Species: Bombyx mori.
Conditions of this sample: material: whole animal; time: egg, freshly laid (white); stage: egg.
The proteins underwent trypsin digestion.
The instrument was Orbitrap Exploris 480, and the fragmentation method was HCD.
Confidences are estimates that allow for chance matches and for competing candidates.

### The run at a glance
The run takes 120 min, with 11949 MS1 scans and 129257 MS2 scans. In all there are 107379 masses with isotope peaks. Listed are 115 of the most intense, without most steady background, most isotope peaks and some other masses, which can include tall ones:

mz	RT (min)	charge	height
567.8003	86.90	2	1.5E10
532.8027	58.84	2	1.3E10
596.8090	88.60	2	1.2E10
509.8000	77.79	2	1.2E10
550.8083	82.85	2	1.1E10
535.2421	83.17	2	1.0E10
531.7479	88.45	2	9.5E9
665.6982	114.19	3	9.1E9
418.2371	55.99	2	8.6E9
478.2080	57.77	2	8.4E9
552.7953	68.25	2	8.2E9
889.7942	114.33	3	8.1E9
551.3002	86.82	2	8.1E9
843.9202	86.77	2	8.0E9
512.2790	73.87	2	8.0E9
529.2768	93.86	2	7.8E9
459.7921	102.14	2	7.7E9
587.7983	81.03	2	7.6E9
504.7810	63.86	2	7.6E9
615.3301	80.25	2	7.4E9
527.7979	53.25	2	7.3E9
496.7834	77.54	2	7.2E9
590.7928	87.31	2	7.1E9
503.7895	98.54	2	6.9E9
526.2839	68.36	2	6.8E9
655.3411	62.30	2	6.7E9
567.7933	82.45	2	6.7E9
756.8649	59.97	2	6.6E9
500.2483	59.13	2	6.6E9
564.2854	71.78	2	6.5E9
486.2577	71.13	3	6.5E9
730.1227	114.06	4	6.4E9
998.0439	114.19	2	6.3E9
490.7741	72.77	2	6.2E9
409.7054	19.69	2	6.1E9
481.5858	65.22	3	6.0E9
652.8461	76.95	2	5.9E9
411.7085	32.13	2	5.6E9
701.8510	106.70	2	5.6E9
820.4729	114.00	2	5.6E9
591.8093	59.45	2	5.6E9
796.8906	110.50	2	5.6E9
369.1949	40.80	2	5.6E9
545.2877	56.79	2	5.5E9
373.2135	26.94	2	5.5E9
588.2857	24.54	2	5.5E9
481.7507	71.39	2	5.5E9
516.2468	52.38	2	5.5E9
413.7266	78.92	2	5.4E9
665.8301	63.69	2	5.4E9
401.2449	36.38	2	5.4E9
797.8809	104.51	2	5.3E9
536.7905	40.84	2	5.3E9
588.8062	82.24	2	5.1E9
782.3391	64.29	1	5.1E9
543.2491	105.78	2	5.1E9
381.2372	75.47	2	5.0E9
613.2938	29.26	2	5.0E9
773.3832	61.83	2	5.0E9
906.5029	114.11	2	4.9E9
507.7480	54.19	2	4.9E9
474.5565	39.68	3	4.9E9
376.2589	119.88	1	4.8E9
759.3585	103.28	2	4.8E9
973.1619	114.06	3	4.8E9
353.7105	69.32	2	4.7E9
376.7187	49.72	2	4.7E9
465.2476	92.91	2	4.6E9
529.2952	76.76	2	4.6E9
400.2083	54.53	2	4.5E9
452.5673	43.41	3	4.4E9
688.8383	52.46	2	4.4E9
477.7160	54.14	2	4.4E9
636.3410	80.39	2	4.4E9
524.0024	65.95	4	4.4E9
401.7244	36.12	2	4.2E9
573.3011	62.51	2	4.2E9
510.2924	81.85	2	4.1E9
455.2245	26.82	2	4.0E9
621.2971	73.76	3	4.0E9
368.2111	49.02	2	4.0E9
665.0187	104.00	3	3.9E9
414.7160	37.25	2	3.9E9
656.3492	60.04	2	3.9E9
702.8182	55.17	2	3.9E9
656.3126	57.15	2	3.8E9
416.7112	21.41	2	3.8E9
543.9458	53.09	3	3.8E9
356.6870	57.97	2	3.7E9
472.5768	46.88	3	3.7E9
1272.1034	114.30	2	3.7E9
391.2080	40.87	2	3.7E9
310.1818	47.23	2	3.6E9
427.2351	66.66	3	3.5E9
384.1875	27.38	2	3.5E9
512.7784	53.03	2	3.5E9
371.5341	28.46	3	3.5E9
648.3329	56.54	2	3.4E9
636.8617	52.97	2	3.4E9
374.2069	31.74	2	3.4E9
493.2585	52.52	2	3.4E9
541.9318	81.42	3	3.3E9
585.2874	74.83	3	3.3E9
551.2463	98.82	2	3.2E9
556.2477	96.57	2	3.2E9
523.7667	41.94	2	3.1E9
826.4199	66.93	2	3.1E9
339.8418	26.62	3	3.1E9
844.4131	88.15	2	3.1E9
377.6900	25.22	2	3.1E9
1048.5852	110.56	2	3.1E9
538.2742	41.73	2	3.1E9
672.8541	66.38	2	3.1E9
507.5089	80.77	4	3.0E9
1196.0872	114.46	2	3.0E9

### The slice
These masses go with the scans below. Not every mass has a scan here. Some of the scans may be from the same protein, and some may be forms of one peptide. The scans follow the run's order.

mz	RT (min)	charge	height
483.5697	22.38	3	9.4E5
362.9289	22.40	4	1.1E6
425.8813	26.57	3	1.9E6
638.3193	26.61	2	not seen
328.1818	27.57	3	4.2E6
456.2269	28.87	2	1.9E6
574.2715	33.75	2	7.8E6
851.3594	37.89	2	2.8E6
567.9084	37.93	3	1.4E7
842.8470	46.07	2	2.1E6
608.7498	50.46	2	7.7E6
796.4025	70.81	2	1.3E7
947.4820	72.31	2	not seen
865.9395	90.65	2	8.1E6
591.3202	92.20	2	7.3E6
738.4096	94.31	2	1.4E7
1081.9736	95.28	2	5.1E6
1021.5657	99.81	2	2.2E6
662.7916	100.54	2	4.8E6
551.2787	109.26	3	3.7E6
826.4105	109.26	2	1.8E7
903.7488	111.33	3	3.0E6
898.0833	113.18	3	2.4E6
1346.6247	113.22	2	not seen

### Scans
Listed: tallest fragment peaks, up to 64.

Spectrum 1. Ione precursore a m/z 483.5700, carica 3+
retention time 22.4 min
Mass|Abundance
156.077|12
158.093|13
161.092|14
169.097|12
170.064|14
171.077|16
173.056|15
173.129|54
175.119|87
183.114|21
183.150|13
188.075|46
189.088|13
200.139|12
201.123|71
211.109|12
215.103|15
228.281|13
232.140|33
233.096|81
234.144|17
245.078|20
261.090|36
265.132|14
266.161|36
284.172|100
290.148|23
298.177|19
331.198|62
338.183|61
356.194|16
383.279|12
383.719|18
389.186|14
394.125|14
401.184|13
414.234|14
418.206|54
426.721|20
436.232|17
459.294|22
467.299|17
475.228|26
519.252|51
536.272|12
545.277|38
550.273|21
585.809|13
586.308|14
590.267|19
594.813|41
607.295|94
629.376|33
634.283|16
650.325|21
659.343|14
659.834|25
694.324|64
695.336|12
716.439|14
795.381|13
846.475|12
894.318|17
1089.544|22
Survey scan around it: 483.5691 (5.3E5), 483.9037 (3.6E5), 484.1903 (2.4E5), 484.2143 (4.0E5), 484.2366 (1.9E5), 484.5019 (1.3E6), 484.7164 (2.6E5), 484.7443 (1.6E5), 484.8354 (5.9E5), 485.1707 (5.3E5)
Ion assignments: {"233.096": "a(2)", "331.198": "y(3)", "594.813": "y(10)++", "545.277": "y(9)++", "261.090": "b(2)", "1089.544": "y(9)", "459.294": "y(4)", "650.325": "y(11)-H2O++", "234.144": "y(2)", "586.308": "y(10)-H2O++ 13C", "659.343": "y(11)++", "716.439": "y(6)", "414.234": "y(7)-H2O++", "585.809": "y(10)-H2O++", "536.272": "y(9)-H2O++"}
Top candidate: MEVDEEEKKPSK
Estimated probability: 99%
Source protein: 26S proteasome non-ATPase regulatory subunit 1 (A0A8R2AM35)
Another precursor seems to contribute: GDTSGNFNR (2+, m/z 484.21): b(2) 173.056, y(1) 175.119, y(3) 436.232, y(4) 550.273, y(5) 607.295, y(6) 694.324, y(7) 795.381

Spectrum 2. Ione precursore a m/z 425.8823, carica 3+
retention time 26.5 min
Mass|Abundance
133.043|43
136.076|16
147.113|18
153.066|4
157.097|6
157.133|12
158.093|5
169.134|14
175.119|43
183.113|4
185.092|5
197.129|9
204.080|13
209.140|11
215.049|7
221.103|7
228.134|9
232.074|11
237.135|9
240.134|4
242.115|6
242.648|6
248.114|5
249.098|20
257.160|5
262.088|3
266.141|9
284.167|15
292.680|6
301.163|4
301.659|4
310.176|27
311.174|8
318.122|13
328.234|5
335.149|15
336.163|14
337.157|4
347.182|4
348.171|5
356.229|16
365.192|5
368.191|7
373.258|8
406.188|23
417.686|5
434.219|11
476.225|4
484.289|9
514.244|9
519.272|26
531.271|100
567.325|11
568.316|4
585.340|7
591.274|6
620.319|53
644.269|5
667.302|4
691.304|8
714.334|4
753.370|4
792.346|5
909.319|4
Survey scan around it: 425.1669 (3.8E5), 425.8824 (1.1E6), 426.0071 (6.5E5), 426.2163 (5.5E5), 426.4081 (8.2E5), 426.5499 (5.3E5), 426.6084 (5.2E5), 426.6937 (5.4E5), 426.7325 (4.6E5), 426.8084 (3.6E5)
Ion assignments: {"531.271": "y(4)", "175.119": "y(1)", "133.043": "imm. C(cam)", "356.229": "b(4)", "284.167": "b(6)-H2O++", "335.149": "y(2)", "318.122": "y(2)-NH3", "567.325": "b(6)-H2O", "434.219": "y(3)", "484.289": "b(5)", "514.244": "y(4)-NH3", "228.134": "int GAV", "266.141": "y(4)++", "691.304": "y(5)", "585.340": "b(6)", "242.648": "b(5)++", "257.160": "b(3)", "328.234": "a(4)", "158.093": "y(1)-NH3", "792.346": "y(6)", "568.316": "b(6)-NH3", "240.134": "b(3)-NH3"}
Top candidate: KGAVQTC[+57.0215]PVC[+57.0215]R
Estimated probability: 99%
Source protein: DnaJ homolog subfamily A member 1 (692990, Q2F5I7)

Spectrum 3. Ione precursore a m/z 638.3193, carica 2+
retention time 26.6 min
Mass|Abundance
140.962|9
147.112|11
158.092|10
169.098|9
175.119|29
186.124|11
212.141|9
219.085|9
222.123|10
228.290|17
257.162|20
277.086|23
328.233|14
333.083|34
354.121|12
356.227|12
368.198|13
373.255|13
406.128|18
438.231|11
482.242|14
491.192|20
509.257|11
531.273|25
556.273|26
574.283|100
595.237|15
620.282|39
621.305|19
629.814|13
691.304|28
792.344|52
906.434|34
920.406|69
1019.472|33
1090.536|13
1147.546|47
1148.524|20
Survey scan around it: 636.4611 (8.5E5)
The same neutral mass as scan 2, at another charge and at about the same time. The peaks in common include scan 2's b(3), b(4), y(1), y(4), y(5) and y(6).
Ion assignments: {"920.406": "y(7)", "792.344": "y(6)", "1147.546": "y(10)", "1019.472": "y(8)", "175.119": "y(1)", "691.304": "y(5)", "531.273": "y(4)", "257.162": "b(3)", "328.233": "a(4)", "629.814": "prec-NH3++", "356.227": "b(4)", "186.124": "b(2)", "158.092": "y(1)-NH3", "169.098": "b(2)-NH3"}
Top candidate: KGAVQTC[+57.0215]PVC[+57.0215]R
Estimated probability: 99%
Source protein: DnaJ homolog subfamily A member 1 (692990, Q2F5I7)

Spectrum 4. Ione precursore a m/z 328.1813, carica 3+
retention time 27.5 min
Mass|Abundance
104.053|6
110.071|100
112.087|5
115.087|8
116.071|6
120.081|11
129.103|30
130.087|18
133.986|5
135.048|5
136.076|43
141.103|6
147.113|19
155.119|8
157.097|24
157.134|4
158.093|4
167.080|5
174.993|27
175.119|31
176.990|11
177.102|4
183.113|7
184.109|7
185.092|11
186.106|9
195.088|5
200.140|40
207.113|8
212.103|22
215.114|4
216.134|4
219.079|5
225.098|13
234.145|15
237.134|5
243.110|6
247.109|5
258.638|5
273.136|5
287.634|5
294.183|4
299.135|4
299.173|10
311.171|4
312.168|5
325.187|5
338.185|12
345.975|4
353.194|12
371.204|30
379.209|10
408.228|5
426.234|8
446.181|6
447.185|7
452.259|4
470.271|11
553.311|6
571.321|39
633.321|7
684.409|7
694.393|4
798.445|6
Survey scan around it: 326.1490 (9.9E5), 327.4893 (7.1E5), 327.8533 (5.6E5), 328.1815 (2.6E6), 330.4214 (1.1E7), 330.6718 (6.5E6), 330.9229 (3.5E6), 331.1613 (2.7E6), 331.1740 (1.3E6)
Ion assignments: {"110.071": "imm. H", "571.321": "y(5)", "129.103": "y(1)-H2O", "371.204": "y(3)", "157.097": "a(2)", "212.103": "int PN", "147.113": "y(1)", "130.087": "y(1)-NH3", "234.145": "y(2)", "225.098": "int HS", "338.185": "int TVH", "353.194": "y(3)-H2O", "185.092": "b(2)", "470.271": "y(4)", "299.173": "y(8)+++", "186.106": "y(3)++", "426.234": "int PNIT", "184.109": "int PN-CO", "684.409": "y(6)", "798.445": "y(7)", "553.311": "y(5)-H2O", "325.187": "int PNI", "167.080": "b(2)-H2O", "237.134": "int VH", "299.135": "b(3)", "216.134": "y(2)-H2O", "452.259": "y(4)-H2O", "177.102": "y(3)-H2O++"}
Top candidate: SPNITVHSK
Estimated probability: 99%
Source protein: 26S proteasome non-ATPase regulatory subunit 1 (A0A8R2AM35)

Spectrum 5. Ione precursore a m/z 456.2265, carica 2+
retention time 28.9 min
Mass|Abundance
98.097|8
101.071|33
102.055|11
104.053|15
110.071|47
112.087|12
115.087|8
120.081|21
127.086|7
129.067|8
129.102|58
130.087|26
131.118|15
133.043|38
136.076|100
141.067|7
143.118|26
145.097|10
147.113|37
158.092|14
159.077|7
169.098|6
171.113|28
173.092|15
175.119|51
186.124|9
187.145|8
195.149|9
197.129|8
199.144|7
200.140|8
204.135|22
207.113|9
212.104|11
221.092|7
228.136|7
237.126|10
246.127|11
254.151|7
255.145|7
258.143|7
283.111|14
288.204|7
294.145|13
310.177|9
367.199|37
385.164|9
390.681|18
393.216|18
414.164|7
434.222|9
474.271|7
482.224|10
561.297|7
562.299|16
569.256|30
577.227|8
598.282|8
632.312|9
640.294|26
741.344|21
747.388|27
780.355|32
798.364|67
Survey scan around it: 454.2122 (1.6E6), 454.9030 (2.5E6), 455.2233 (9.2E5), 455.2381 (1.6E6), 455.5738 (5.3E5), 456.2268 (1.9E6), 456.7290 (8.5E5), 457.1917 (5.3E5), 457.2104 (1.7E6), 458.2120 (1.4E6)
Ion assignments: {"136.076": "imm. Y", "798.364": "y(8)", "129.102": "y(1)-H2O", "367.199": "y(3)", "147.113": "y(1)", "780.355": "y(8)-H2O", "569.256": "y(5)", "171.113": "b(2)", "143.118": "a(2)", "130.087": "y(1)-NH3", "640.294": "y(6)", "204.135": "y(2)", "741.344": "y(7)", "390.681": "y(8)-H2O++", "173.092": "int TA", "482.224": "y(4)", "145.097": "int TA-CO", "186.124": "y(2)-H2O", "254.151": "b(3)-H2O", "159.077": "int GT", "141.067": "int GT-H2O", "221.092": "int YG"}
Top candidate: IGTASDYGK
Estimated probability: 99%
Source protein: Malectin domain-containing protein (A0A8R2AT72)

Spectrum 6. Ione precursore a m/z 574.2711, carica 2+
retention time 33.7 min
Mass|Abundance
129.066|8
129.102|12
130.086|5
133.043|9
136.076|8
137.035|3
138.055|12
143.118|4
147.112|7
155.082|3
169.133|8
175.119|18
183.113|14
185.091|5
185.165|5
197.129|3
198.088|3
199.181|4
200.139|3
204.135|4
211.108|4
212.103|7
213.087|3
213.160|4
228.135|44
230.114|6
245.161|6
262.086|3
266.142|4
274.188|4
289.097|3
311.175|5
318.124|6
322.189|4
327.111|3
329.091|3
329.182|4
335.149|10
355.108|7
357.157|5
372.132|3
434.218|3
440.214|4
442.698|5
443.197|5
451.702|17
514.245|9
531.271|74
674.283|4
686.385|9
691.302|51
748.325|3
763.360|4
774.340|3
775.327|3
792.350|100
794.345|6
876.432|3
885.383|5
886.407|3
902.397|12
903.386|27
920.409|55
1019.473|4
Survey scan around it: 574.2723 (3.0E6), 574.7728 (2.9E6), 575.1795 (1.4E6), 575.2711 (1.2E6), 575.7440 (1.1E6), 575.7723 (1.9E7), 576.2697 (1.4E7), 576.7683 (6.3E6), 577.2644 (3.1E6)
Relative to scan 3, the neutral mass is about 128.10 Da lighter. Recurring here: scan 3's y(1), y(4), y(5), y(6), y(7) and y(8). Moved by the same mass: that scan's b(3) to 129.066 (b(2) here), b(4) to 228.135 (b(3) here).
Ion assignments: {"792.350": "y(6)", "531.271": "y(4)", "920.409": "y(7)", "691.302": "y(5)", "228.135": "b(3)", "903.386": "y(7)-NH3", "175.119": "y(1)", "451.702": "y(7)-H2O++", "902.397": "y(7)-H2O", "335.149": "y(2)", "133.043": "imm. C(cam)", "514.245": "y(4)-NH3", "129.066": "b(2)", "169.133": "int PV-CO", "212.103": "int QT-H2O", "230.114": "int QT", "318.124": "y(2)-NH3", "357.157": "int C[+57.0215]PV", "329.182": "int VQT", "1019.473": "y(8)", "440.214": "b(5)-NH3", "197.129": "int PV", "434.218": "y(3)", "200.139": "a(3)", "774.340": "y(6)-H2O", "775.327": "y(6)-NH3", "262.086": "int TC[+57.0215]"}
Top candidate: GAVQTC[+57.0215]PVC[+57.0215]R
Estimated probability: 99%
Source protein: DnaJ homolog subfamily A member 1 (692990, Q2F5I7)

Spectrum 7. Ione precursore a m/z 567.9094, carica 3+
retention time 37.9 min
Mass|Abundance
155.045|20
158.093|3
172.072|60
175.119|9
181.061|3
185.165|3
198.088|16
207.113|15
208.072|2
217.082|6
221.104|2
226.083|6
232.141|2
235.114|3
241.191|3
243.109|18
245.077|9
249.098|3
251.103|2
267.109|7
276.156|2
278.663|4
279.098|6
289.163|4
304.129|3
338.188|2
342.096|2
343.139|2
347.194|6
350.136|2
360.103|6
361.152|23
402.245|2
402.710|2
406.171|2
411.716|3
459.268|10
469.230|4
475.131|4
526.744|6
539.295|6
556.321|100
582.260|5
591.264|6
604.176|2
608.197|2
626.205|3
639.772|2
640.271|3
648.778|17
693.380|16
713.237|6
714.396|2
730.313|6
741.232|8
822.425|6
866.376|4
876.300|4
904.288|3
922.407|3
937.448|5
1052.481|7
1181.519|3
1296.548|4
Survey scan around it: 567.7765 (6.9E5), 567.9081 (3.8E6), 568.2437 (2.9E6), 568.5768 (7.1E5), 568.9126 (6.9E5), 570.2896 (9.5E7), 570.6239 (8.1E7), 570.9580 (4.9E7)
Ion assignments: {"556.321": "y(5)", "172.072": "b(2)", "155.045": "b(2)-NH3", "243.109": "b(3)", "648.778": "y(11)++", "693.380": "y(6)", "459.268": "y(4)", "175.119": "y(1)", "245.077": "int DE", "1052.481": "y(9)", "267.109": "int EH", "591.264": "y(10)++", "347.194": "y(6)++", "217.082": "int DE-CO", "279.098": "int YD", "539.295": "y(5)-NH3", "822.425": "y(7)", "226.083": "b(3)-NH3", "360.103": "int DED", "526.744": "y(9)++", "730.313": "y(12)++", "937.448": "y(8)", "582.260": "y(10)-H2O++", "278.663": "y(5)++", "469.230": "y(8)++", "475.131": "int DEDD", "289.163": "y(2)", "1296.548": "y(11)", "249.098": "int EH-H2O", "158.093": "y(1)-NH3", "1181.519": "y(10)", "411.716": "y(7)++", "640.271": "y(11)-NH3++", "639.772": "y(11)-H2O++", "402.245": "y(3)", "350.136": "int AYD", "402.710": "y(7)-H2O++", "342.096": "int DED-H2O", "406.171": "b(4)", "251.103": "int YD-CO"}
Top candidate: GNAYDEDDEHPGLNR
Estimated probability: 99%
Source protein: DnaJ homolog subfamily A member 1 (692990, Q2F5I7)

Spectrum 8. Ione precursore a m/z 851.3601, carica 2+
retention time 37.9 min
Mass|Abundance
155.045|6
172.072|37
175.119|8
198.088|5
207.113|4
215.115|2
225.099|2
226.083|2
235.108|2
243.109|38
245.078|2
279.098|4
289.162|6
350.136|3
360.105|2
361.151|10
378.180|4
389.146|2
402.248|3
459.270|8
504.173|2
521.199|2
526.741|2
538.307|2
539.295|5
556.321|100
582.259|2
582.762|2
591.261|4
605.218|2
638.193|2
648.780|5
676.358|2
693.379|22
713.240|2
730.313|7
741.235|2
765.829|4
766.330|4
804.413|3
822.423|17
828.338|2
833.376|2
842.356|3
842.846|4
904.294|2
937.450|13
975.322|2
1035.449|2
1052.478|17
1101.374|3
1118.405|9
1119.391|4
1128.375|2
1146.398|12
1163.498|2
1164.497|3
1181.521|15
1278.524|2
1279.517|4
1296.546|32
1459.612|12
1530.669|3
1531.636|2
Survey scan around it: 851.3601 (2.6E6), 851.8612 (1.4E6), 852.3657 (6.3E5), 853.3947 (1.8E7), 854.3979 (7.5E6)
The same neutral mass as scan 7, at another charge and at about the same time. Shared peaks include scan 7's y(8), y(9), y(9)++, y(10), y(10)++, y(11), y(11)++ and y(12)++.
Ion assignments: {"556.321": "y(5)", "243.109": "b(3)", "172.072": "b(2)", "1296.546": "y(11)", "693.379": "y(6)", "1052.478": "y(9)", "822.423": "y(7)", "1181.521": "y(10)", "937.450": "y(8)", "1459.612": "y(12)", "1146.398": "b(10)", "1118.405": "a(10)", "175.119": "y(1)", "459.270": "y(4)", "730.313": "y(12)++", "155.045": "b(2)-NH3", "289.162": "y(2)", "539.295": "y(5)-NH3", "648.780": "y(11)++", "1279.517": "y(11)-NH3", "207.113": "int AY-CO", "842.846": "prec-NH3++", "766.330": "y(13)++ 13C", "591.261": "y(10)++", "765.829": "y(13)++", "279.098": "int YD", "804.413": "y(7)-H2O", "842.356": "prec-H2O++", "350.136": "int AYD", "1164.497": "y(10)-NH3", "402.248": "y(3)", "526.741": "y(9)++", "360.105": "int DED", "504.173": "b(5)-NH3", "389.146": "b(4)-NH3", "245.078": "int DE", "1035.449": "y(9)-NH3", "215.115": "a(3)", "226.083": "b(3)-NH3", "235.108": "int AY", "521.199": "b(5)", "582.762": "y(10)-H2O++ 13C", "676.358": "y(6)-NH3", "225.099": "b(3)-H2O", "582.259": "y(10)-H2O++"}
Top candidate: GNAYDEDDEHPGLNR
Estimated probability: 99%
Source protein: DnaJ homolog subfamily A member 1 (692990, Q2F5I7)

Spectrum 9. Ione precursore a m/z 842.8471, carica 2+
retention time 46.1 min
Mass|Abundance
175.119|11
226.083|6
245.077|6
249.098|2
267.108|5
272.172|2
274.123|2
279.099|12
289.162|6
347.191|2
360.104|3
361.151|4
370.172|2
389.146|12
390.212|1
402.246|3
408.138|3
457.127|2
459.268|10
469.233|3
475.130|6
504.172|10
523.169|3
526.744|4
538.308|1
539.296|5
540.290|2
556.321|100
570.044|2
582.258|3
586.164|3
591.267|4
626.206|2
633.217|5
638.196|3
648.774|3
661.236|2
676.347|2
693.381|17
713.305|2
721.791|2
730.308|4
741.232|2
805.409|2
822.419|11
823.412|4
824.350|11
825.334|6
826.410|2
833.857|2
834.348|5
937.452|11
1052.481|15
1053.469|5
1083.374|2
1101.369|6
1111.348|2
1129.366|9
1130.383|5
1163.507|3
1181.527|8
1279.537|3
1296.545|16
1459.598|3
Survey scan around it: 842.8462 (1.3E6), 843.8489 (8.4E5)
Compared with scan 8, this peptide measures about 17.03 Da lighter. Recurring here: scan 8's y(9), y(9)++, y(10), y(10)++, y(11), y(11)++, y(12) and y(12)++. Moved by the same mass: that scan's b(3) to 226.083, b(5) to 504.172, b(10) to 1129.366.
Ion assignments: {"556.321": "y(5)", "693.381": "y(6)", "1296.545": "y(11)", "1052.481": "y(9)", "279.099": "int YD", "389.146": "b(4)", "822.419": "y(7)", "175.119": "y(1)", "937.452": "y(8)", "504.172": "b(5)", "459.268": "y(4)", "1129.366": "b(10)", "1181.527": "y(10)", "289.162": "y(2)", "245.077": "int DE", "226.083": "b(3)", "475.130": "int DEDD", "539.296": "y(5)-NH3", "633.217": "b(6)", "267.108": "int EH", "361.151": "a(4)", "730.308": "y(12)++", "591.267": "y(10)++", "526.744": "y(9)++", "582.258": "y(10)-H2O++", "360.104": "int DED", "648.774": "y(11)++", "523.169": "int YDED", "408.138": "int YDE", "469.233": "y(8)++", "1163.507": "y(10)-H2O", "402.246": "y(3)", "1459.598": "y(12)", "249.098": "int EH-H2O", "676.347": "y(6)-NH3", "721.791": "y(12)-NH3++"}
Top candidate: GN[-17.0265]AYDEDDEHPGLNR
Estimated probability: 70%
Source protein: DnaJ homolog subfamily A member 1 (692990, Q2F5I7), if the peptide is right

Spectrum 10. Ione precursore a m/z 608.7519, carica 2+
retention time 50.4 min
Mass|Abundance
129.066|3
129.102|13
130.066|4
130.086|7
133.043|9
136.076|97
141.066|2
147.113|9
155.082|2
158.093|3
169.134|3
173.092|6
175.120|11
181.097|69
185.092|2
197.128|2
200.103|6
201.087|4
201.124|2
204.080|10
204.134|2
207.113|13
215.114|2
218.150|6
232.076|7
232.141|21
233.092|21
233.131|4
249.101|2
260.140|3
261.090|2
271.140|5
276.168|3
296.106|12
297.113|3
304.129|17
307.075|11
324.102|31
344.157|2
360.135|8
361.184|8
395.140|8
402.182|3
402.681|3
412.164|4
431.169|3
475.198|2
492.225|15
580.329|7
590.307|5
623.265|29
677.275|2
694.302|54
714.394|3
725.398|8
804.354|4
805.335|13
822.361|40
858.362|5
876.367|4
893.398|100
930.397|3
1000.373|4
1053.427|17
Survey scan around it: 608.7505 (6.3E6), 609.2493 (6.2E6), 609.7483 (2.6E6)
Ion assignments: {"893.398": "y(8)", "136.076": "imm. Y", "694.302": "y(6)", "822.361": "y(7)", "324.102": "b(2)", "623.265": "y(5)", "232.141": "y(2)", "1053.427": "y(9)", "492.225": "y(4)", "805.335": "y(7)-NH3", "296.106": "a(2)", "175.120": "y(1)", "204.080": "int C[+57.0215]A-CO", "133.043": "imm. C(cam)", "361.184": "y(3)", "395.140": "b(3)", "360.135": "int C[+57.0215]AQ", "232.076": "int C[+57.0215]A", "200.103": "int AQ", "271.140": "int AQA", "804.354": "y(7)-H2O", "876.367": "y(8)-NH3", "431.169": "int C[+57.0215]AQA", "158.093": "y(1)-NH3", "402.681": "y(7)-H2O++", "402.182": "int AQAM", "261.090": "int ME", "475.198": "y(4)-NH3", "215.114": "y(2)-NH3", "677.275": "y(6)-NH3", "344.157": "y(3)-NH3"}
Top candidate: YC[+57.0215]AQAMMEGR
Estimated probability: 99%
Source protein: Uncharacterized protein (A0A8R1WJT3)

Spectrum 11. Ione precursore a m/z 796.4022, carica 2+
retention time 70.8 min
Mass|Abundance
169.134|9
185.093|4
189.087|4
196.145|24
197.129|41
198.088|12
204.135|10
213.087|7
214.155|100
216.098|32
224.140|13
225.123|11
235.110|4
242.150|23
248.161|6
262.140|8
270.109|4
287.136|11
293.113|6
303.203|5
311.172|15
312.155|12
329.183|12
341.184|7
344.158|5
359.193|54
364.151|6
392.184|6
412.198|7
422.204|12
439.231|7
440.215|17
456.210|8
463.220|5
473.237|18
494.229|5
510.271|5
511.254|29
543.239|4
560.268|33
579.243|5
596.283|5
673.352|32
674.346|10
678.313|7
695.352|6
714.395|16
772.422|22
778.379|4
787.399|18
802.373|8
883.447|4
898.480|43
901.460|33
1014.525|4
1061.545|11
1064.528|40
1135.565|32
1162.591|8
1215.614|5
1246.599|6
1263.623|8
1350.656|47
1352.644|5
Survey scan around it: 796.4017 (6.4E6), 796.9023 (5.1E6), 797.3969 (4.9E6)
Ion assignments: {"214.155": "a(2)", "359.193": "y(3)", "1350.656": "y(12)", "1064.528": "y(9)", "901.460": "y(8)", "560.268": "y(5)", "1135.565": "y(10)", "216.098": "int SQ", "673.352": "y(6)", "511.254": "b(5)-NH3", "242.150": "b(2)", "772.422": "y(7)", "473.237": "y(4)", "787.399": "prec-H2O++", "440.215": "b(4)-NH3", "311.172": "b(3)-H2O", "224.140": "b(2)-H2O", "312.155": "b(3)-NH3", "198.088": "int SQ-H2O", "329.183": "b(3)", "225.123": "b(2)-NH3", "287.136": "int SQA", "1263.623": "y(11)", "802.373": "b(7)-H2O", "456.210": "y(4)-NH3", "262.140": "y(2)", "439.231": "b(4)-H2O", "341.184": "y(3)-H2O", "213.087": "int PD", "1246.599": "y(11)-NH3", "293.113": "int YE", "364.151": "int AYE", "392.184": "int YEV", "510.271": "b(5)-H2O", "1215.614": "b(11)-H2O", "463.220": "int AYEV", "235.110": "int AY", "1014.525": "b(9)-H2O", "543.239": "y(5)-NH3", "883.447": "y(8)-H2O", "185.093": "int PD-CO"}
Top candidate: QISQAYEVLSNPDK
Estimated probability: 99%
Source protein: DnaJ homolog subfamily A member 1 (692990, Q2F5I7)

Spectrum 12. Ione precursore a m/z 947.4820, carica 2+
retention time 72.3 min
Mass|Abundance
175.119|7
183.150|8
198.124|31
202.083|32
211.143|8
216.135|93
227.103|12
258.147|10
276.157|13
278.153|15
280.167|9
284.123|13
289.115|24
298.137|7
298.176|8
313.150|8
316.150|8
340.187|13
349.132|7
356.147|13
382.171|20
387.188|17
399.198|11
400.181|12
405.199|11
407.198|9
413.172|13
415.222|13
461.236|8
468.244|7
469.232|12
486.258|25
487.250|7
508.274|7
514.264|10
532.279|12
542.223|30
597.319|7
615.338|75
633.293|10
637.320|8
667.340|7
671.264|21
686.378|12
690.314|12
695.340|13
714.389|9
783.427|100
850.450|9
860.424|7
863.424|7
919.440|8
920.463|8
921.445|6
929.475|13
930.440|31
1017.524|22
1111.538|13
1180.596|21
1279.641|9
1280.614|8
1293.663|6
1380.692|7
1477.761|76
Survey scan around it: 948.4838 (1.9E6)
Ion assignments: {"783.427": "y(7)", "216.135": "int SK", "1477.761": "y(13)", "615.338": "y(5)", "202.083": "b(2)", "198.124": "int SK-H2O", "289.115": "b(3)", "1017.524": "y(9)", "1180.596": "y(10)", "387.188": "y(3)-H2O", "276.157": "y(2)", "929.475": "y(8)-NH3", "695.340": "int PSLYAY", "340.187": "int PLE", "1111.538": "b(10)", "400.181": "b(4)-NH3", "532.279": "int PSLYA", "686.378": "y(6)", "469.232": "int PLEE", "405.199": "y(3)", "399.198": "b(4)-H2O", "514.264": "b(5)", "258.147": "y(2)-H2O", "280.167": "int PSL-H2O", "1279.641": "b(12)", "714.389": "b(7)", "637.320": "int PAPLEE", "183.150": "int PL-CO", "298.176": "int PSL", "211.143": "int PL", "1380.692": "y(12)", "860.424": "b(8)-NH3", "597.319": "y(5)-H2O", "1293.663": "y(11)"}
Top candidate: SNSKPSLYAYPAPLEEK
Estimated probability: 99%
Source protein: 26S proteasome non-ATPase regulatory subunit 1 (A0A8R2AM35)

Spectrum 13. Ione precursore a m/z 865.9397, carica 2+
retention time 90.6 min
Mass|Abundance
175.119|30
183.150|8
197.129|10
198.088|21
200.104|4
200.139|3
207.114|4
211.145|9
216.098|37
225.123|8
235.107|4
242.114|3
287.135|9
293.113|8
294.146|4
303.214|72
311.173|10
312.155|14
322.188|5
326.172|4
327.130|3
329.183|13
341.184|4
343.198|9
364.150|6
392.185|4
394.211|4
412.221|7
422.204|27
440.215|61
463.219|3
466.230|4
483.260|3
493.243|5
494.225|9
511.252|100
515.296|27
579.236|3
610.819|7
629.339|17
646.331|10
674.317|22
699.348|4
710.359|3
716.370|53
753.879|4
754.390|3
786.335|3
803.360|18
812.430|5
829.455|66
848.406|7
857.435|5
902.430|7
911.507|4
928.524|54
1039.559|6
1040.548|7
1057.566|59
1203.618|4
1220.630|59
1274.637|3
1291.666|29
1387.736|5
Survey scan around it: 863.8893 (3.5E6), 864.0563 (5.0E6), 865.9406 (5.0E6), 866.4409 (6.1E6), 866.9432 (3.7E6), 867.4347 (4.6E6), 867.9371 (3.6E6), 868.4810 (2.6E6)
Ion assignments: {"511.252": "b(5)", "303.214": "y(2)", "829.455": "y(7)", "440.215": "b(4)", "1220.630": "y(10)", "1057.566": "y(9)", "928.524": "y(8)", "716.370": "y(6)", "216.098": "int SQ", "175.119": "y(1)", "1291.666": "y(11)", "422.204": "b(4)-H2O", "515.296": "y(4)", "674.317": "b(6)", "198.088": "int SQ-H2O", "803.360": "b(7)", "629.339": "y(5)", "312.155": "b(3)", "329.183": "int ISQ", "197.129": "a(2)", "311.173": "int ISQ-H2O", "646.331": "y(11)++", "494.225": "b(5)-NH3", "287.135": "int SQA", "225.123": "b(2)", "293.113": "int YE", "902.430": "b(8)", "610.819": "y(10)++", "412.221": "a(4)", "1040.548": "y(9)-NH3", "364.150": "int AYE", "1039.559": "y(9)-H2O", "857.435": "prec-NH3++", "493.243": "b(5)-H2O", "812.430": "y(7)-NH3", "392.185": "int YEV", "207.114": "b(2)-H2O", "699.348": "y(6)-NH3", "235.107": "int AY", "753.879": "y(13)++", "294.146": "b(3)-H2O", "200.104": "int QA", "341.184": "int PDK", "463.219": "int AYEV", "327.130": "int NPD", "483.260": "a(5)", "786.335": "b(7)-NH3", "1274.637": "y(11)-NH3"}
Top candidate: [-17.0265]-QISQAYEVLSNPDKR
Estimated probability: 99%
Source protein: DnaJ homolog subfamily A member 1 (692990, Q2F5I7)

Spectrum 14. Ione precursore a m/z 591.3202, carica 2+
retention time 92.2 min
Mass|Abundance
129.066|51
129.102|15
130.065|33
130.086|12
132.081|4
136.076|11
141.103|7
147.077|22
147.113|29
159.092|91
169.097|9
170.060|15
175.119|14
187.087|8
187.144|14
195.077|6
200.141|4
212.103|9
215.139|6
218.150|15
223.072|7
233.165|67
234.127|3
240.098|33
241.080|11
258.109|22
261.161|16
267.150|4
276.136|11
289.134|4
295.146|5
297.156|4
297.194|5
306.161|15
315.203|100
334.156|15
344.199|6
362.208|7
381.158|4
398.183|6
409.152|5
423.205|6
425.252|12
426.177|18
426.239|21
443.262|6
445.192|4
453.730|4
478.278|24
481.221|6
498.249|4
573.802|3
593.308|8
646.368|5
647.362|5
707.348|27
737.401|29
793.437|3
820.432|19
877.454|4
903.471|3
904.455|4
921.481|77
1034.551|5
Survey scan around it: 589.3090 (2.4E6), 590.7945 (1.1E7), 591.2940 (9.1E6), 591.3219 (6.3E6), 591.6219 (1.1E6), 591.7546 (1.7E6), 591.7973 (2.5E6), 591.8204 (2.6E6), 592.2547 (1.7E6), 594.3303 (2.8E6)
Ion assignments: {"921.481": "y(8)", "233.165": "a(2)", "707.348": "y(6)", "478.278": "y(4)", "820.432": "y(7)", "261.161": "b(2)", "175.119": "y(1)", "593.308": "y(5)", "362.208": "b(3)", "344.199": "b(3)-H2O", "297.156": "y(5)++", "904.455": "y(8)-NH3", "903.471": "y(8)-H2O"}
Top candidate: FITLNDGFVR
Estimated probability: 99%
Source protein: Protein THEM6 (A0A8R1WKQ2)

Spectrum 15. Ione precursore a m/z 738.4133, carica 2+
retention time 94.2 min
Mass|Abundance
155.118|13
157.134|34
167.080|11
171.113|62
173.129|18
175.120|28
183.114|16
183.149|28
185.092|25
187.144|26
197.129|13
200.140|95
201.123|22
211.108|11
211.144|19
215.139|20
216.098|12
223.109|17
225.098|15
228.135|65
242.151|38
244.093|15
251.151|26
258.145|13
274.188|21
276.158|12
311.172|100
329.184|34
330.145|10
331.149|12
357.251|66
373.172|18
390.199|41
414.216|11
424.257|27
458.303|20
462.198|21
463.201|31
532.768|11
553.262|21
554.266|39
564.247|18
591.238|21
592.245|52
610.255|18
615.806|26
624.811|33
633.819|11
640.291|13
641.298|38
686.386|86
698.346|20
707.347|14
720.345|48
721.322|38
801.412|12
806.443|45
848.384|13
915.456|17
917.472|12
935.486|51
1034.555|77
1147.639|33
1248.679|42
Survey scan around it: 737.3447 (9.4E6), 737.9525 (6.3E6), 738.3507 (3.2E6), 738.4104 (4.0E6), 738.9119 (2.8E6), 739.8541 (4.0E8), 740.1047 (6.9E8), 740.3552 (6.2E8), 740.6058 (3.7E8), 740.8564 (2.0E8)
Ion assignments: {"311.172": "b(3)-H2O", "200.140": "a(2)", "1034.555": "y(10)", "357.251": "y(3)", "228.135": "b(2)", "935.486": "y(9)", "806.443": "y(8)", "1248.679": "y(12)", "329.184": "b(3)", "1147.639": "y(11)", "424.257": "b(4)-H2O", "458.303": "y(4)", "373.172": "int VEGS", "917.472": "y(9)-H2O", "211.108": "b(2)-NH3"}
Top candidate: NLTIVEGSGFTPLK
Estimated probability: 90%
Source protein: 26S proteasome non-ATPase regulatory subunit 1 (A0A8R2AM35)

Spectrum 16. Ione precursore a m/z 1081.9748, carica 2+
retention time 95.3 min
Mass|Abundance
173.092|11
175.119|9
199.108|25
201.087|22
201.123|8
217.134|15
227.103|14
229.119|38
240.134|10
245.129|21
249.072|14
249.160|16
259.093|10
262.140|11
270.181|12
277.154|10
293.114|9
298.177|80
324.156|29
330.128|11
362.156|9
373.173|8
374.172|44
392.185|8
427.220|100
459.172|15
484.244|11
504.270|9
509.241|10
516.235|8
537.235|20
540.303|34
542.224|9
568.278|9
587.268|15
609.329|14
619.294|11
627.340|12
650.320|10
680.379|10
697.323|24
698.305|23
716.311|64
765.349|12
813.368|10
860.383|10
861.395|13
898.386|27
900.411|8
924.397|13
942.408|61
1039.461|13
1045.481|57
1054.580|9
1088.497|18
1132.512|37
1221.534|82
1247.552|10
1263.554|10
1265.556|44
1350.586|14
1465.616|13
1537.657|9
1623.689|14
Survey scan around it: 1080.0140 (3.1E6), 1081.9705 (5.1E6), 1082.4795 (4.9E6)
Ion assignments: {"1221.534": "y(10)", "716.311": "b(6)", "942.408": "b(8)", "374.172": "int EPF", "1265.556": "b(11)", "324.156": "int PEP", "898.386": "y(7)", "697.323": "int PPEPFE", "698.305": "b(6)-H2O", "201.087": "b(2)", "537.235": "int PFEY", "459.172": "b(4)", "587.268": "b(5)", "1350.586": "y(11)", "249.072": "y(2)", "1039.461": "b(9)", "924.397": "b(8)-H2O", "765.349": "int PFEYLD", "173.092": "a(2)", "484.244": "int EKEP", "330.128": "b(3)", "650.320": "int PFEYL", "1247.552": "b(11)-H2O", "813.368": "b(7)", "568.278": "int PPEPF", "362.156": "y(3)", "392.185": "int YLD", "516.235": "int EEEK"}
Top candidate: AEEEKEPEPPEPFEYLDD
Estimated probability: 90%
Source protein: 26S proteasome non-ATPase regulatory subunit 1 (A0A8R2AM35)

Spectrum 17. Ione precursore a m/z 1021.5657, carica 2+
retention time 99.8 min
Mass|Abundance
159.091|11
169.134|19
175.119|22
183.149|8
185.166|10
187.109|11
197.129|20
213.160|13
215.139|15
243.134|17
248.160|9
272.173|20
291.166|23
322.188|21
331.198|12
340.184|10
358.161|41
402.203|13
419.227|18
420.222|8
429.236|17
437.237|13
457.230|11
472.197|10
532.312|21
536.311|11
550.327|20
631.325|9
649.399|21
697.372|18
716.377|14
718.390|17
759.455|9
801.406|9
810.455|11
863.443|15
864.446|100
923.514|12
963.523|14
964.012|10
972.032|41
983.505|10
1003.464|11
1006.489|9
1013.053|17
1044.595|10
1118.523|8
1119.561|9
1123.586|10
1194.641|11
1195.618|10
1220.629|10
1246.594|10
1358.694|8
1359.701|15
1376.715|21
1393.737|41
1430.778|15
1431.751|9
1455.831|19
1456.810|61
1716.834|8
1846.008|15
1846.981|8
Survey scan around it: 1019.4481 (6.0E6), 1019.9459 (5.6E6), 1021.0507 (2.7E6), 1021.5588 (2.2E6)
Ion assignments: {"972.032": "y(17)++", "1393.737": "y(12)", "175.119": "y(1)", "1376.715": "y(12)-NH3", "649.399": "b(6)", "550.327": "int PPELI", "272.173": "y(2)", "197.129": "b(2)", "169.134": "a(2)", "697.372": "y(12)++", "1013.053": "prec-NH3++", "1846.008": "y(16)", "963.523": "y(17)-NH3++", "437.237": "int PPEL", "923.514": "y(16)++", "810.455": "y(14)++", "536.311": "b(5)"}
Top candidate: VPPELIPALENC[+57.0215]LPARPR
Estimated probability: 90%
Source protein: DnaJ homolog subfamily A member 1 (692990, Q2F5I7)

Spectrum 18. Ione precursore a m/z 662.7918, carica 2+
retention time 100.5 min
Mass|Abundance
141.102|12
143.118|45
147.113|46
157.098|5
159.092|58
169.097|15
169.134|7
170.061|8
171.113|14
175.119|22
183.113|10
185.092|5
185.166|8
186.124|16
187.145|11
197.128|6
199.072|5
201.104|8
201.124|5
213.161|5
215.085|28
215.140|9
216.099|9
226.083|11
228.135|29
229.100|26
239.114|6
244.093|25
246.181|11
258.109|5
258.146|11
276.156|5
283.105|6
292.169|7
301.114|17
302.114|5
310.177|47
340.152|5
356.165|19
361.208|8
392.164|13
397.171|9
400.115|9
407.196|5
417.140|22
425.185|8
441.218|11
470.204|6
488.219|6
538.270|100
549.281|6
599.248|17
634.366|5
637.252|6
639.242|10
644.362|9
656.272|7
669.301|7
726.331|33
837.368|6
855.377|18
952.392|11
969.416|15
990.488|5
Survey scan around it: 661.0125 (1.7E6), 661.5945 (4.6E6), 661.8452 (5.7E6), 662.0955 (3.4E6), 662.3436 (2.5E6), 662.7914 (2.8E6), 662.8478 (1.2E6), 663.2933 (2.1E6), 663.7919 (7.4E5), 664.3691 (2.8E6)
Ion assignments: {"538.270": "y(4)", "310.177": "y(2)", "147.113": "y(1)", "726.331": "y(6)", "228.135": "int LN", "215.085": "a(2)", "229.100": "int MP", "244.093": "int NE", "356.165": "b(3)", "855.377": "y(7)", "301.114": "int NEG", "599.248": "b(5)", "969.416": "y(8)", "392.164": "int PMY", "226.083": "int NE-H2O", "952.392": "y(8)-NH3", "441.218": "y(3)", "639.242": "b(6)-NH3", "216.099": "int NE-CO", "201.104": "int MP-CO", "185.166": "int VL-CO", "292.169": "y(2)-H2O", "669.301": "y(5)", "656.272": "b(6)", "470.204": "b(4)", "837.368": "y(7)-H2O", "283.105": "int NEG-H2O", "213.161": "int VL"}
Top candidate: C[+39.9949]VLNEGMPMYK
Estimated probability: 70%
Source protein: DnaJ homolog subfamily A member 1 (692990, Q2F5I7), if the peptide is right

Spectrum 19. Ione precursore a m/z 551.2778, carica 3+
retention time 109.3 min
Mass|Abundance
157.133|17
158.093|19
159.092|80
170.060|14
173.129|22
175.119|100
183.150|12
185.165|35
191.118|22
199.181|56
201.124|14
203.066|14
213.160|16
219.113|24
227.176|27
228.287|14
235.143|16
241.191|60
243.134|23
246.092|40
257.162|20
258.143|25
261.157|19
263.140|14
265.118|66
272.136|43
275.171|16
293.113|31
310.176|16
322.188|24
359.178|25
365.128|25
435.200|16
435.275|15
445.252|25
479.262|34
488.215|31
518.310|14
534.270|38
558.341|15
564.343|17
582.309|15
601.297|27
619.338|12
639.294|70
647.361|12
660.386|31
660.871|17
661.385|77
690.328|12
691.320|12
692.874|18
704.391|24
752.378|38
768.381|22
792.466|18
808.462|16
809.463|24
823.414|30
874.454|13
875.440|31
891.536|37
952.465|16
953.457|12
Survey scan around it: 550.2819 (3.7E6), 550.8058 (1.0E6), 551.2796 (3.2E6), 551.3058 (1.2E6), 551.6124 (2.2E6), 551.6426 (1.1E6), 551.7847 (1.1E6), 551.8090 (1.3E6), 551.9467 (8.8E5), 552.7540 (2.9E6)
Ion assignments: {"639.294": "y(5)", "246.092": "b(2)", "752.378": "y(6)", "479.262": "y(4)", "488.215": "b(4)", "823.414": "y(7)", "601.297": "b(5)", "359.178": "b(3)", "258.143": "y(2)-NH3", "365.128": "int C[+57.0215]GF", "257.162": "y(2)-H2O", "952.465": "y(8)", "275.171": "y(2)"}
Top candidate: MNIELVEALC[+57.0215]GFQK
Estimated probability: 99%
Source protein: DnaJ homolog subfamily A member 1 (692990, Q2F5I7)

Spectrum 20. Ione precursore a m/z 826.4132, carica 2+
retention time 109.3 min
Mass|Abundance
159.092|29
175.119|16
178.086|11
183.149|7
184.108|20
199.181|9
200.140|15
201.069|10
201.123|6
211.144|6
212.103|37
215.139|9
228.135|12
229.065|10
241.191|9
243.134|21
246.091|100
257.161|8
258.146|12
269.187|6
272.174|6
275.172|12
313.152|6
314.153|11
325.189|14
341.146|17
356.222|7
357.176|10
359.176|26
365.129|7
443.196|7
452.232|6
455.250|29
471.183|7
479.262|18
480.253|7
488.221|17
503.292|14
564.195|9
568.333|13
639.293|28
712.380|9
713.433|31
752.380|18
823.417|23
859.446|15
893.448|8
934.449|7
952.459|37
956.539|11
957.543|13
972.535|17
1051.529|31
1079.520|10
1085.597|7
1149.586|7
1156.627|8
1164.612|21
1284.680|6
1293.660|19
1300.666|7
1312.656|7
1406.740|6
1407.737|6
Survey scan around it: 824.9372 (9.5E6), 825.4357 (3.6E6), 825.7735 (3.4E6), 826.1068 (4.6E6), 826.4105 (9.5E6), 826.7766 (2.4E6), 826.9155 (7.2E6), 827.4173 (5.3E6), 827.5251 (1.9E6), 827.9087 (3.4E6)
The same neutral mass as scan 19, in a different charge state and at about the same time. The peaks in common include scan 19's b(3), b(4), y(2), y(4), y(5), y(6), y(7) and y(8).
Ion assignments: {"246.091": "b(2)", "952.459": "y(8)", "1051.529": "y(9)", "639.293": "y(5)", "359.176": "b(3)", "823.417": "y(7)", "243.134": "int IE", "1164.612": "y(10)", "1293.660": "y(11)", "479.262": "y(4)", "752.380": "y(6)", "488.221": "b(4)", "200.140": "int NI-CO", "228.135": "int NI", "275.172": "y(2)", "258.146": "y(2)-NH3", "229.065": "b(2)-NH3", "357.176": "int NIE", "215.139": "int IE-CO", "257.161": "y(2)-H2O", "934.449": "y(8)-H2O", "356.222": "int IEL", "365.129": "int C[+57.0215]GF", "1407.737": "y(12) 13C", "1406.740": "y(12)"}
Top candidate: MNIELVEALC[+57.0215]GFQK
Estimated probability: 99%
Source protein: DnaJ homolog subfamily A member 1 (692990, Q2F5I7)

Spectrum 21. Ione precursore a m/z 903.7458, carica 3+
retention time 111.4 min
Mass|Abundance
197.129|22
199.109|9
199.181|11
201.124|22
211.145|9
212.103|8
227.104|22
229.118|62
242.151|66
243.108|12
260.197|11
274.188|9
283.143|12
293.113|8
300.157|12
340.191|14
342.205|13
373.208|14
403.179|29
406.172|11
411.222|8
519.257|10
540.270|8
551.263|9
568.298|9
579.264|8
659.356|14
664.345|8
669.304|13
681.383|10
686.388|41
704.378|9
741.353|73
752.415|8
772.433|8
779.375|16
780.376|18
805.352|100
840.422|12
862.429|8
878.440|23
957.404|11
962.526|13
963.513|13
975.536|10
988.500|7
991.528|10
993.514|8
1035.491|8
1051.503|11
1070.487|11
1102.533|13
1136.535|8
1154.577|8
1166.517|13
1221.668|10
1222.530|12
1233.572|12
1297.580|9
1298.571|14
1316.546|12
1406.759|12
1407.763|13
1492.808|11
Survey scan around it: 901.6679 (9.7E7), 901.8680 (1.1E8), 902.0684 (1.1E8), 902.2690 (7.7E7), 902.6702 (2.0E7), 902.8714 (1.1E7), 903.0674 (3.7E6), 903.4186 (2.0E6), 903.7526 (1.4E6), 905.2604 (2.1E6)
Ion assignments: {"805.352": "y(6)", "741.353": "y(6)-CH4SO", "229.118": "b(2)", "403.179": "y(6)++", "201.124": "a(2)", "1298.571": "b(11)", "1166.517": "y(9)", "342.205": "b(3)", "840.422": "y(7)-CH4SO", "1051.503": "y(8)", "681.383": "b(6)", "568.298": "b(5)", "1297.580": "y(10)", "752.415": "b(7)", "411.222": "int PELA", "540.270": "int PELAE", "579.264": "y(4)"}
Top candidate: VEIPELAEEC[+57.0215]QLMDFVPEQEM[+15.9949]R selected as M+1
Estimated probability: 90%
Alternative assignments: VEIPELAEEC[+57.0215]Q[+0.9840]LMDFVPEQEM[+15.9949]R (5%)
The 1 Da shift has two readings: isotope or deamidation.
Source protein: DnaJ homolog subfamily A member 1 (692990, Q2F5I7)

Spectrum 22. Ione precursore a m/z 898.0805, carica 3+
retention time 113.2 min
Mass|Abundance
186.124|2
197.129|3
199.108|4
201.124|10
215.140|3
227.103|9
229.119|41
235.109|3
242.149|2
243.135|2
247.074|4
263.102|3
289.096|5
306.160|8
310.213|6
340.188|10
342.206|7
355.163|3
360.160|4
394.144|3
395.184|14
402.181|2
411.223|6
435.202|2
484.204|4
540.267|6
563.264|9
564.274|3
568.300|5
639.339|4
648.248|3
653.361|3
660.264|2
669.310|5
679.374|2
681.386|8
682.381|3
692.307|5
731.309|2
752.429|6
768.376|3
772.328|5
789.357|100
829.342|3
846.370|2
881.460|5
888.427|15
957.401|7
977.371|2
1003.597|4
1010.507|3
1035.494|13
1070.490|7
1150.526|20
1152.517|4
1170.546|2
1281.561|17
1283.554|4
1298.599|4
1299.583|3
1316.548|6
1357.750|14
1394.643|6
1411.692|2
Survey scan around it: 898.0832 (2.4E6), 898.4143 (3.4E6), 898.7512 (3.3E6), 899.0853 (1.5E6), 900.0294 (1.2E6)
Ion assignments: {"789.357": "y(6)", "229.119": "b(2)", "1150.526": "y(9)", "1281.561": "y(10)", "888.427": "y(7)", "395.184": "y(6)++", "1035.494": "y(8)", "340.188": "int EIP", "201.124": "a(2)", "563.264": "y(4)", "227.103": "int PE", "306.160": "y(2)", "681.386": "b(6)", "342.206": "b(3)", "540.267": "int PELAE", "752.429": "b(7)", "411.223": "int PELA", "1394.643": "y(11)", "692.307": "y(5)", "568.300": "b(5)", "772.328": "y(6)-NH3", "289.096": "int C[+57.0215]Q", "669.310": "int PELAEE", "881.460": "b(8)", "1152.517": "b(10)-H2O", "1298.599": "b(11)", "247.074": "int MD", "199.108": "int PE-CO", "484.204": "int PEQE", "360.160": "int LMD", "1010.507": "b(9)", "235.109": "int DF-CO", "215.140": "int EI-CO", "355.163": "int PEQ", "394.144": "int MDF", "197.129": "int VP", "263.102": "int DF", "242.149": "int QL", "402.181": "int C[+57.0215]QL", "1411.692": "b(12)", "435.202": "y(3)", "243.135": "int EI", "1170.546": "b(10)"}
Top candidate: VEIPELAEEC[+57.0215]QLMDFVPEQEMR
Estimated probability: 99%
Source protein: DnaJ homolog subfamily A member 1 (692990, Q2F5I7)

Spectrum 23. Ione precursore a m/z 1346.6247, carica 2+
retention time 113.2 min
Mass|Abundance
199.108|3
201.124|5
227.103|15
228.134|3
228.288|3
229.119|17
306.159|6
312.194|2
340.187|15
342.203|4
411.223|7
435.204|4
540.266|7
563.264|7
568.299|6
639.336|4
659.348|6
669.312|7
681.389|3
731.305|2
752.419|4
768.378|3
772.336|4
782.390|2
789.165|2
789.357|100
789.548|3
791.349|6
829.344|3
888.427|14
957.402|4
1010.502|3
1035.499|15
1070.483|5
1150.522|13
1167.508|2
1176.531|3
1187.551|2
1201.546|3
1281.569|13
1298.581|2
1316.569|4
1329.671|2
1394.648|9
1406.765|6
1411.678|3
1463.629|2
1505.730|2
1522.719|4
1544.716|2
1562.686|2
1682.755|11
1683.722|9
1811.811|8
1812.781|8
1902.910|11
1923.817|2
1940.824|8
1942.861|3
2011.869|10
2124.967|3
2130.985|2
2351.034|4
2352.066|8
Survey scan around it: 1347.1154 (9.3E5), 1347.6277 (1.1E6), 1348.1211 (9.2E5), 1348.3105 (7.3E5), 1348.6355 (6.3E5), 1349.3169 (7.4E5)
The same neutral mass as scan 22, in a different charge state and at about the same time. Shared peaks include scan 22's y(3), y(4), y(6), y(7), y(8), y(9), y(10) and y(11).
Ion assignments: {"789.357": "y(6)", "229.119": "b(2)", "227.103": "int PE", "340.187": "int EIP", "1035.499": "y(8)", "888.427": "y(7)", "1150.522": "y(9)", "1281.569": "y(10)", "1682.755": "y(13)", "2011.869": "y(16)", "1394.648": "y(11)", "1811.811": "y(14)", "1940.824": "y(15)", "540.266": "int PELAE", "563.264": "y(4)", "411.223": "int PELA", "669.312": "int PELAEE", "568.299": "b(5)", "306.159": "y(2)", "201.124": "a(2)", "342.203": "b(3)", "1522.719": "y(12)", "752.419": "b(7)", "2351.034": "y(19)", "772.336": "y(6)-NH3", "435.204": "y(3)", "2124.967": "y(17)", "681.389": "b(6)", "199.108": "int PE-CO", "1010.502": "b(9)", "1411.678": "b(12)", "1298.581": "b(11)", "1167.508": "y(19)-NH3++", "1923.817": "y(15)-NH3"}
Top candidate: VEIPELAEEC[+57.0215]QLMDFVPEQEMR
Estimated probability: 99%
Source protein: DnaJ homolog subfamily A member 1 (692990, Q2F5I7)

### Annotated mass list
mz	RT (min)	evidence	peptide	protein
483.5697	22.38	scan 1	MEVDEEEKKPSK	26S proteasome non-ATPase regulatory subunit 1 (A0A8R2AM35)
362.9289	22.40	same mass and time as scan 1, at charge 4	MEVDEEEKKPSK	26S proteasome non-ATPase regulatory subunit 1 (A0A8R2AM35)
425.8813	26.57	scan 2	KGAVQTC[+57.0215]PVC[+57.0215]R	DnaJ homolog subfamily A member 1 (Q2F5I7)
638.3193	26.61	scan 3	KGAVQTC[+57.0215]PVC[+57.0215]R	DnaJ homolog subfamily A member 1 (Q2F5I7)
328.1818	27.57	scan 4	SPNITVHSK	26S proteasome non-ATPase regulatory subunit 1 (A0A8R2AM35)
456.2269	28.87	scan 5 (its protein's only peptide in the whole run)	IGTASDYGK	Malectin domain-containing protein (A0A8R2AT72) (rests on one peptide)
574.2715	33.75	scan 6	GAVQTC[+57.0215]PVC[+57.0215]R	DnaJ homolog subfamily A member 1 (Q2F5I7)
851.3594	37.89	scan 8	GNAYDEDDEHPGLNR	DnaJ homolog subfamily A member 1 (Q2F5I7)
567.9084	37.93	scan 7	GNAYDEDDEHPGLNR	DnaJ homolog subfamily A member 1 (Q2F5I7)
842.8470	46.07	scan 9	GN[-17.0265]AYDEDDEHPGLNR (uncertain)	DnaJ homolog subfamily A member 1 (Q2F5I7), if the peptide is right
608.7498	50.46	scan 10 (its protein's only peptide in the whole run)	YC[+57.0215]AQAMMEGR	Uncharacterized protein (A0A8R1WJT3) (rests on one peptide)
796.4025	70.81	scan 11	QISQAYEVLSNPDK	DnaJ homolog subfamily A member 1 (Q2F5I7)
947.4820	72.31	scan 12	SNSKPSLYAYPAPLEEK	26S proteasome non-ATPase regulatory subunit 1 (A0A8R2AM35)
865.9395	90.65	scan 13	[-17.0265]-QISQAYEVLSNPDKR	DnaJ homolog subfamily A member 1 (Q2F5I7)
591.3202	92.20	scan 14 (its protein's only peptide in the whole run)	FITLNDGFVR	Protein THEM6 (A0A8R1WKQ2) (rests on one peptide)
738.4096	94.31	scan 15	NLTIVEGSGFTPLK	26S proteasome non-ATPase regulatory subunit 1 (A0A8R2AM35)
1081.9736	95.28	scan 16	AEEEKEPEPPEPFEYLDD	26S proteasome non-ATPase regulatory subunit 1 (A0A8R2AM35)
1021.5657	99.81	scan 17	VPPELIPALENC[+57.0215]LPARPR	DnaJ homolog subfamily A member 1 (Q2F5I7)
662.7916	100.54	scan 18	C[+39.9949]VLNEGMPMYK (uncertain)	DnaJ homolog subfamily A member 1 (Q2F5I7), if the peptide is right
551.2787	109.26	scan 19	MNIELVEALC[+57.0215]GFQK	DnaJ homolog subfamily A member 1 (Q2F5I7)
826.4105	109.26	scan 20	MNIELVEALC[+57.0215]GFQK	DnaJ homolog subfamily A member 1 (Q2F5I7)
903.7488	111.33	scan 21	VEIPELAEEC[+57.0215]QLMDFVPEQEM[+15.9949]R selected as M+1	DnaJ homolog subfamily A member 1 (Q2F5I7)
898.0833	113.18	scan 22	VEIPELAEEC[+57.0215]QLMDFVPEQEMR	DnaJ homolog subfamily A member 1 (Q2F5I7)
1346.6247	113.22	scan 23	VEIPELAEEC[+57.0215]QLMDFVPEQEMR	DnaJ homolog subfamily A member 1 (Q2F5I7)

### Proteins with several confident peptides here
- Scans 1, 4, 12, 15 and 16: 5 peptides of 26S proteasome non-ATPase regulatory subunit 1 (A0A8R2AM35). These scans cover residues 809-825, 867-887, 934-947 and 978-995 of its 995 residues.
- Scans 2, 3, 6, 7, 8, 11, 13, 17, 19, 20, 21, 22 and 23: 8 peptides of DnaJ homolog subfamily A member 1 (692990, Q2F5I7). These scans cover residues 47-61, 148-158, 266-279, 336-375 and 381-395 of its 401 residues. Scans 9 and 18 may belong here too.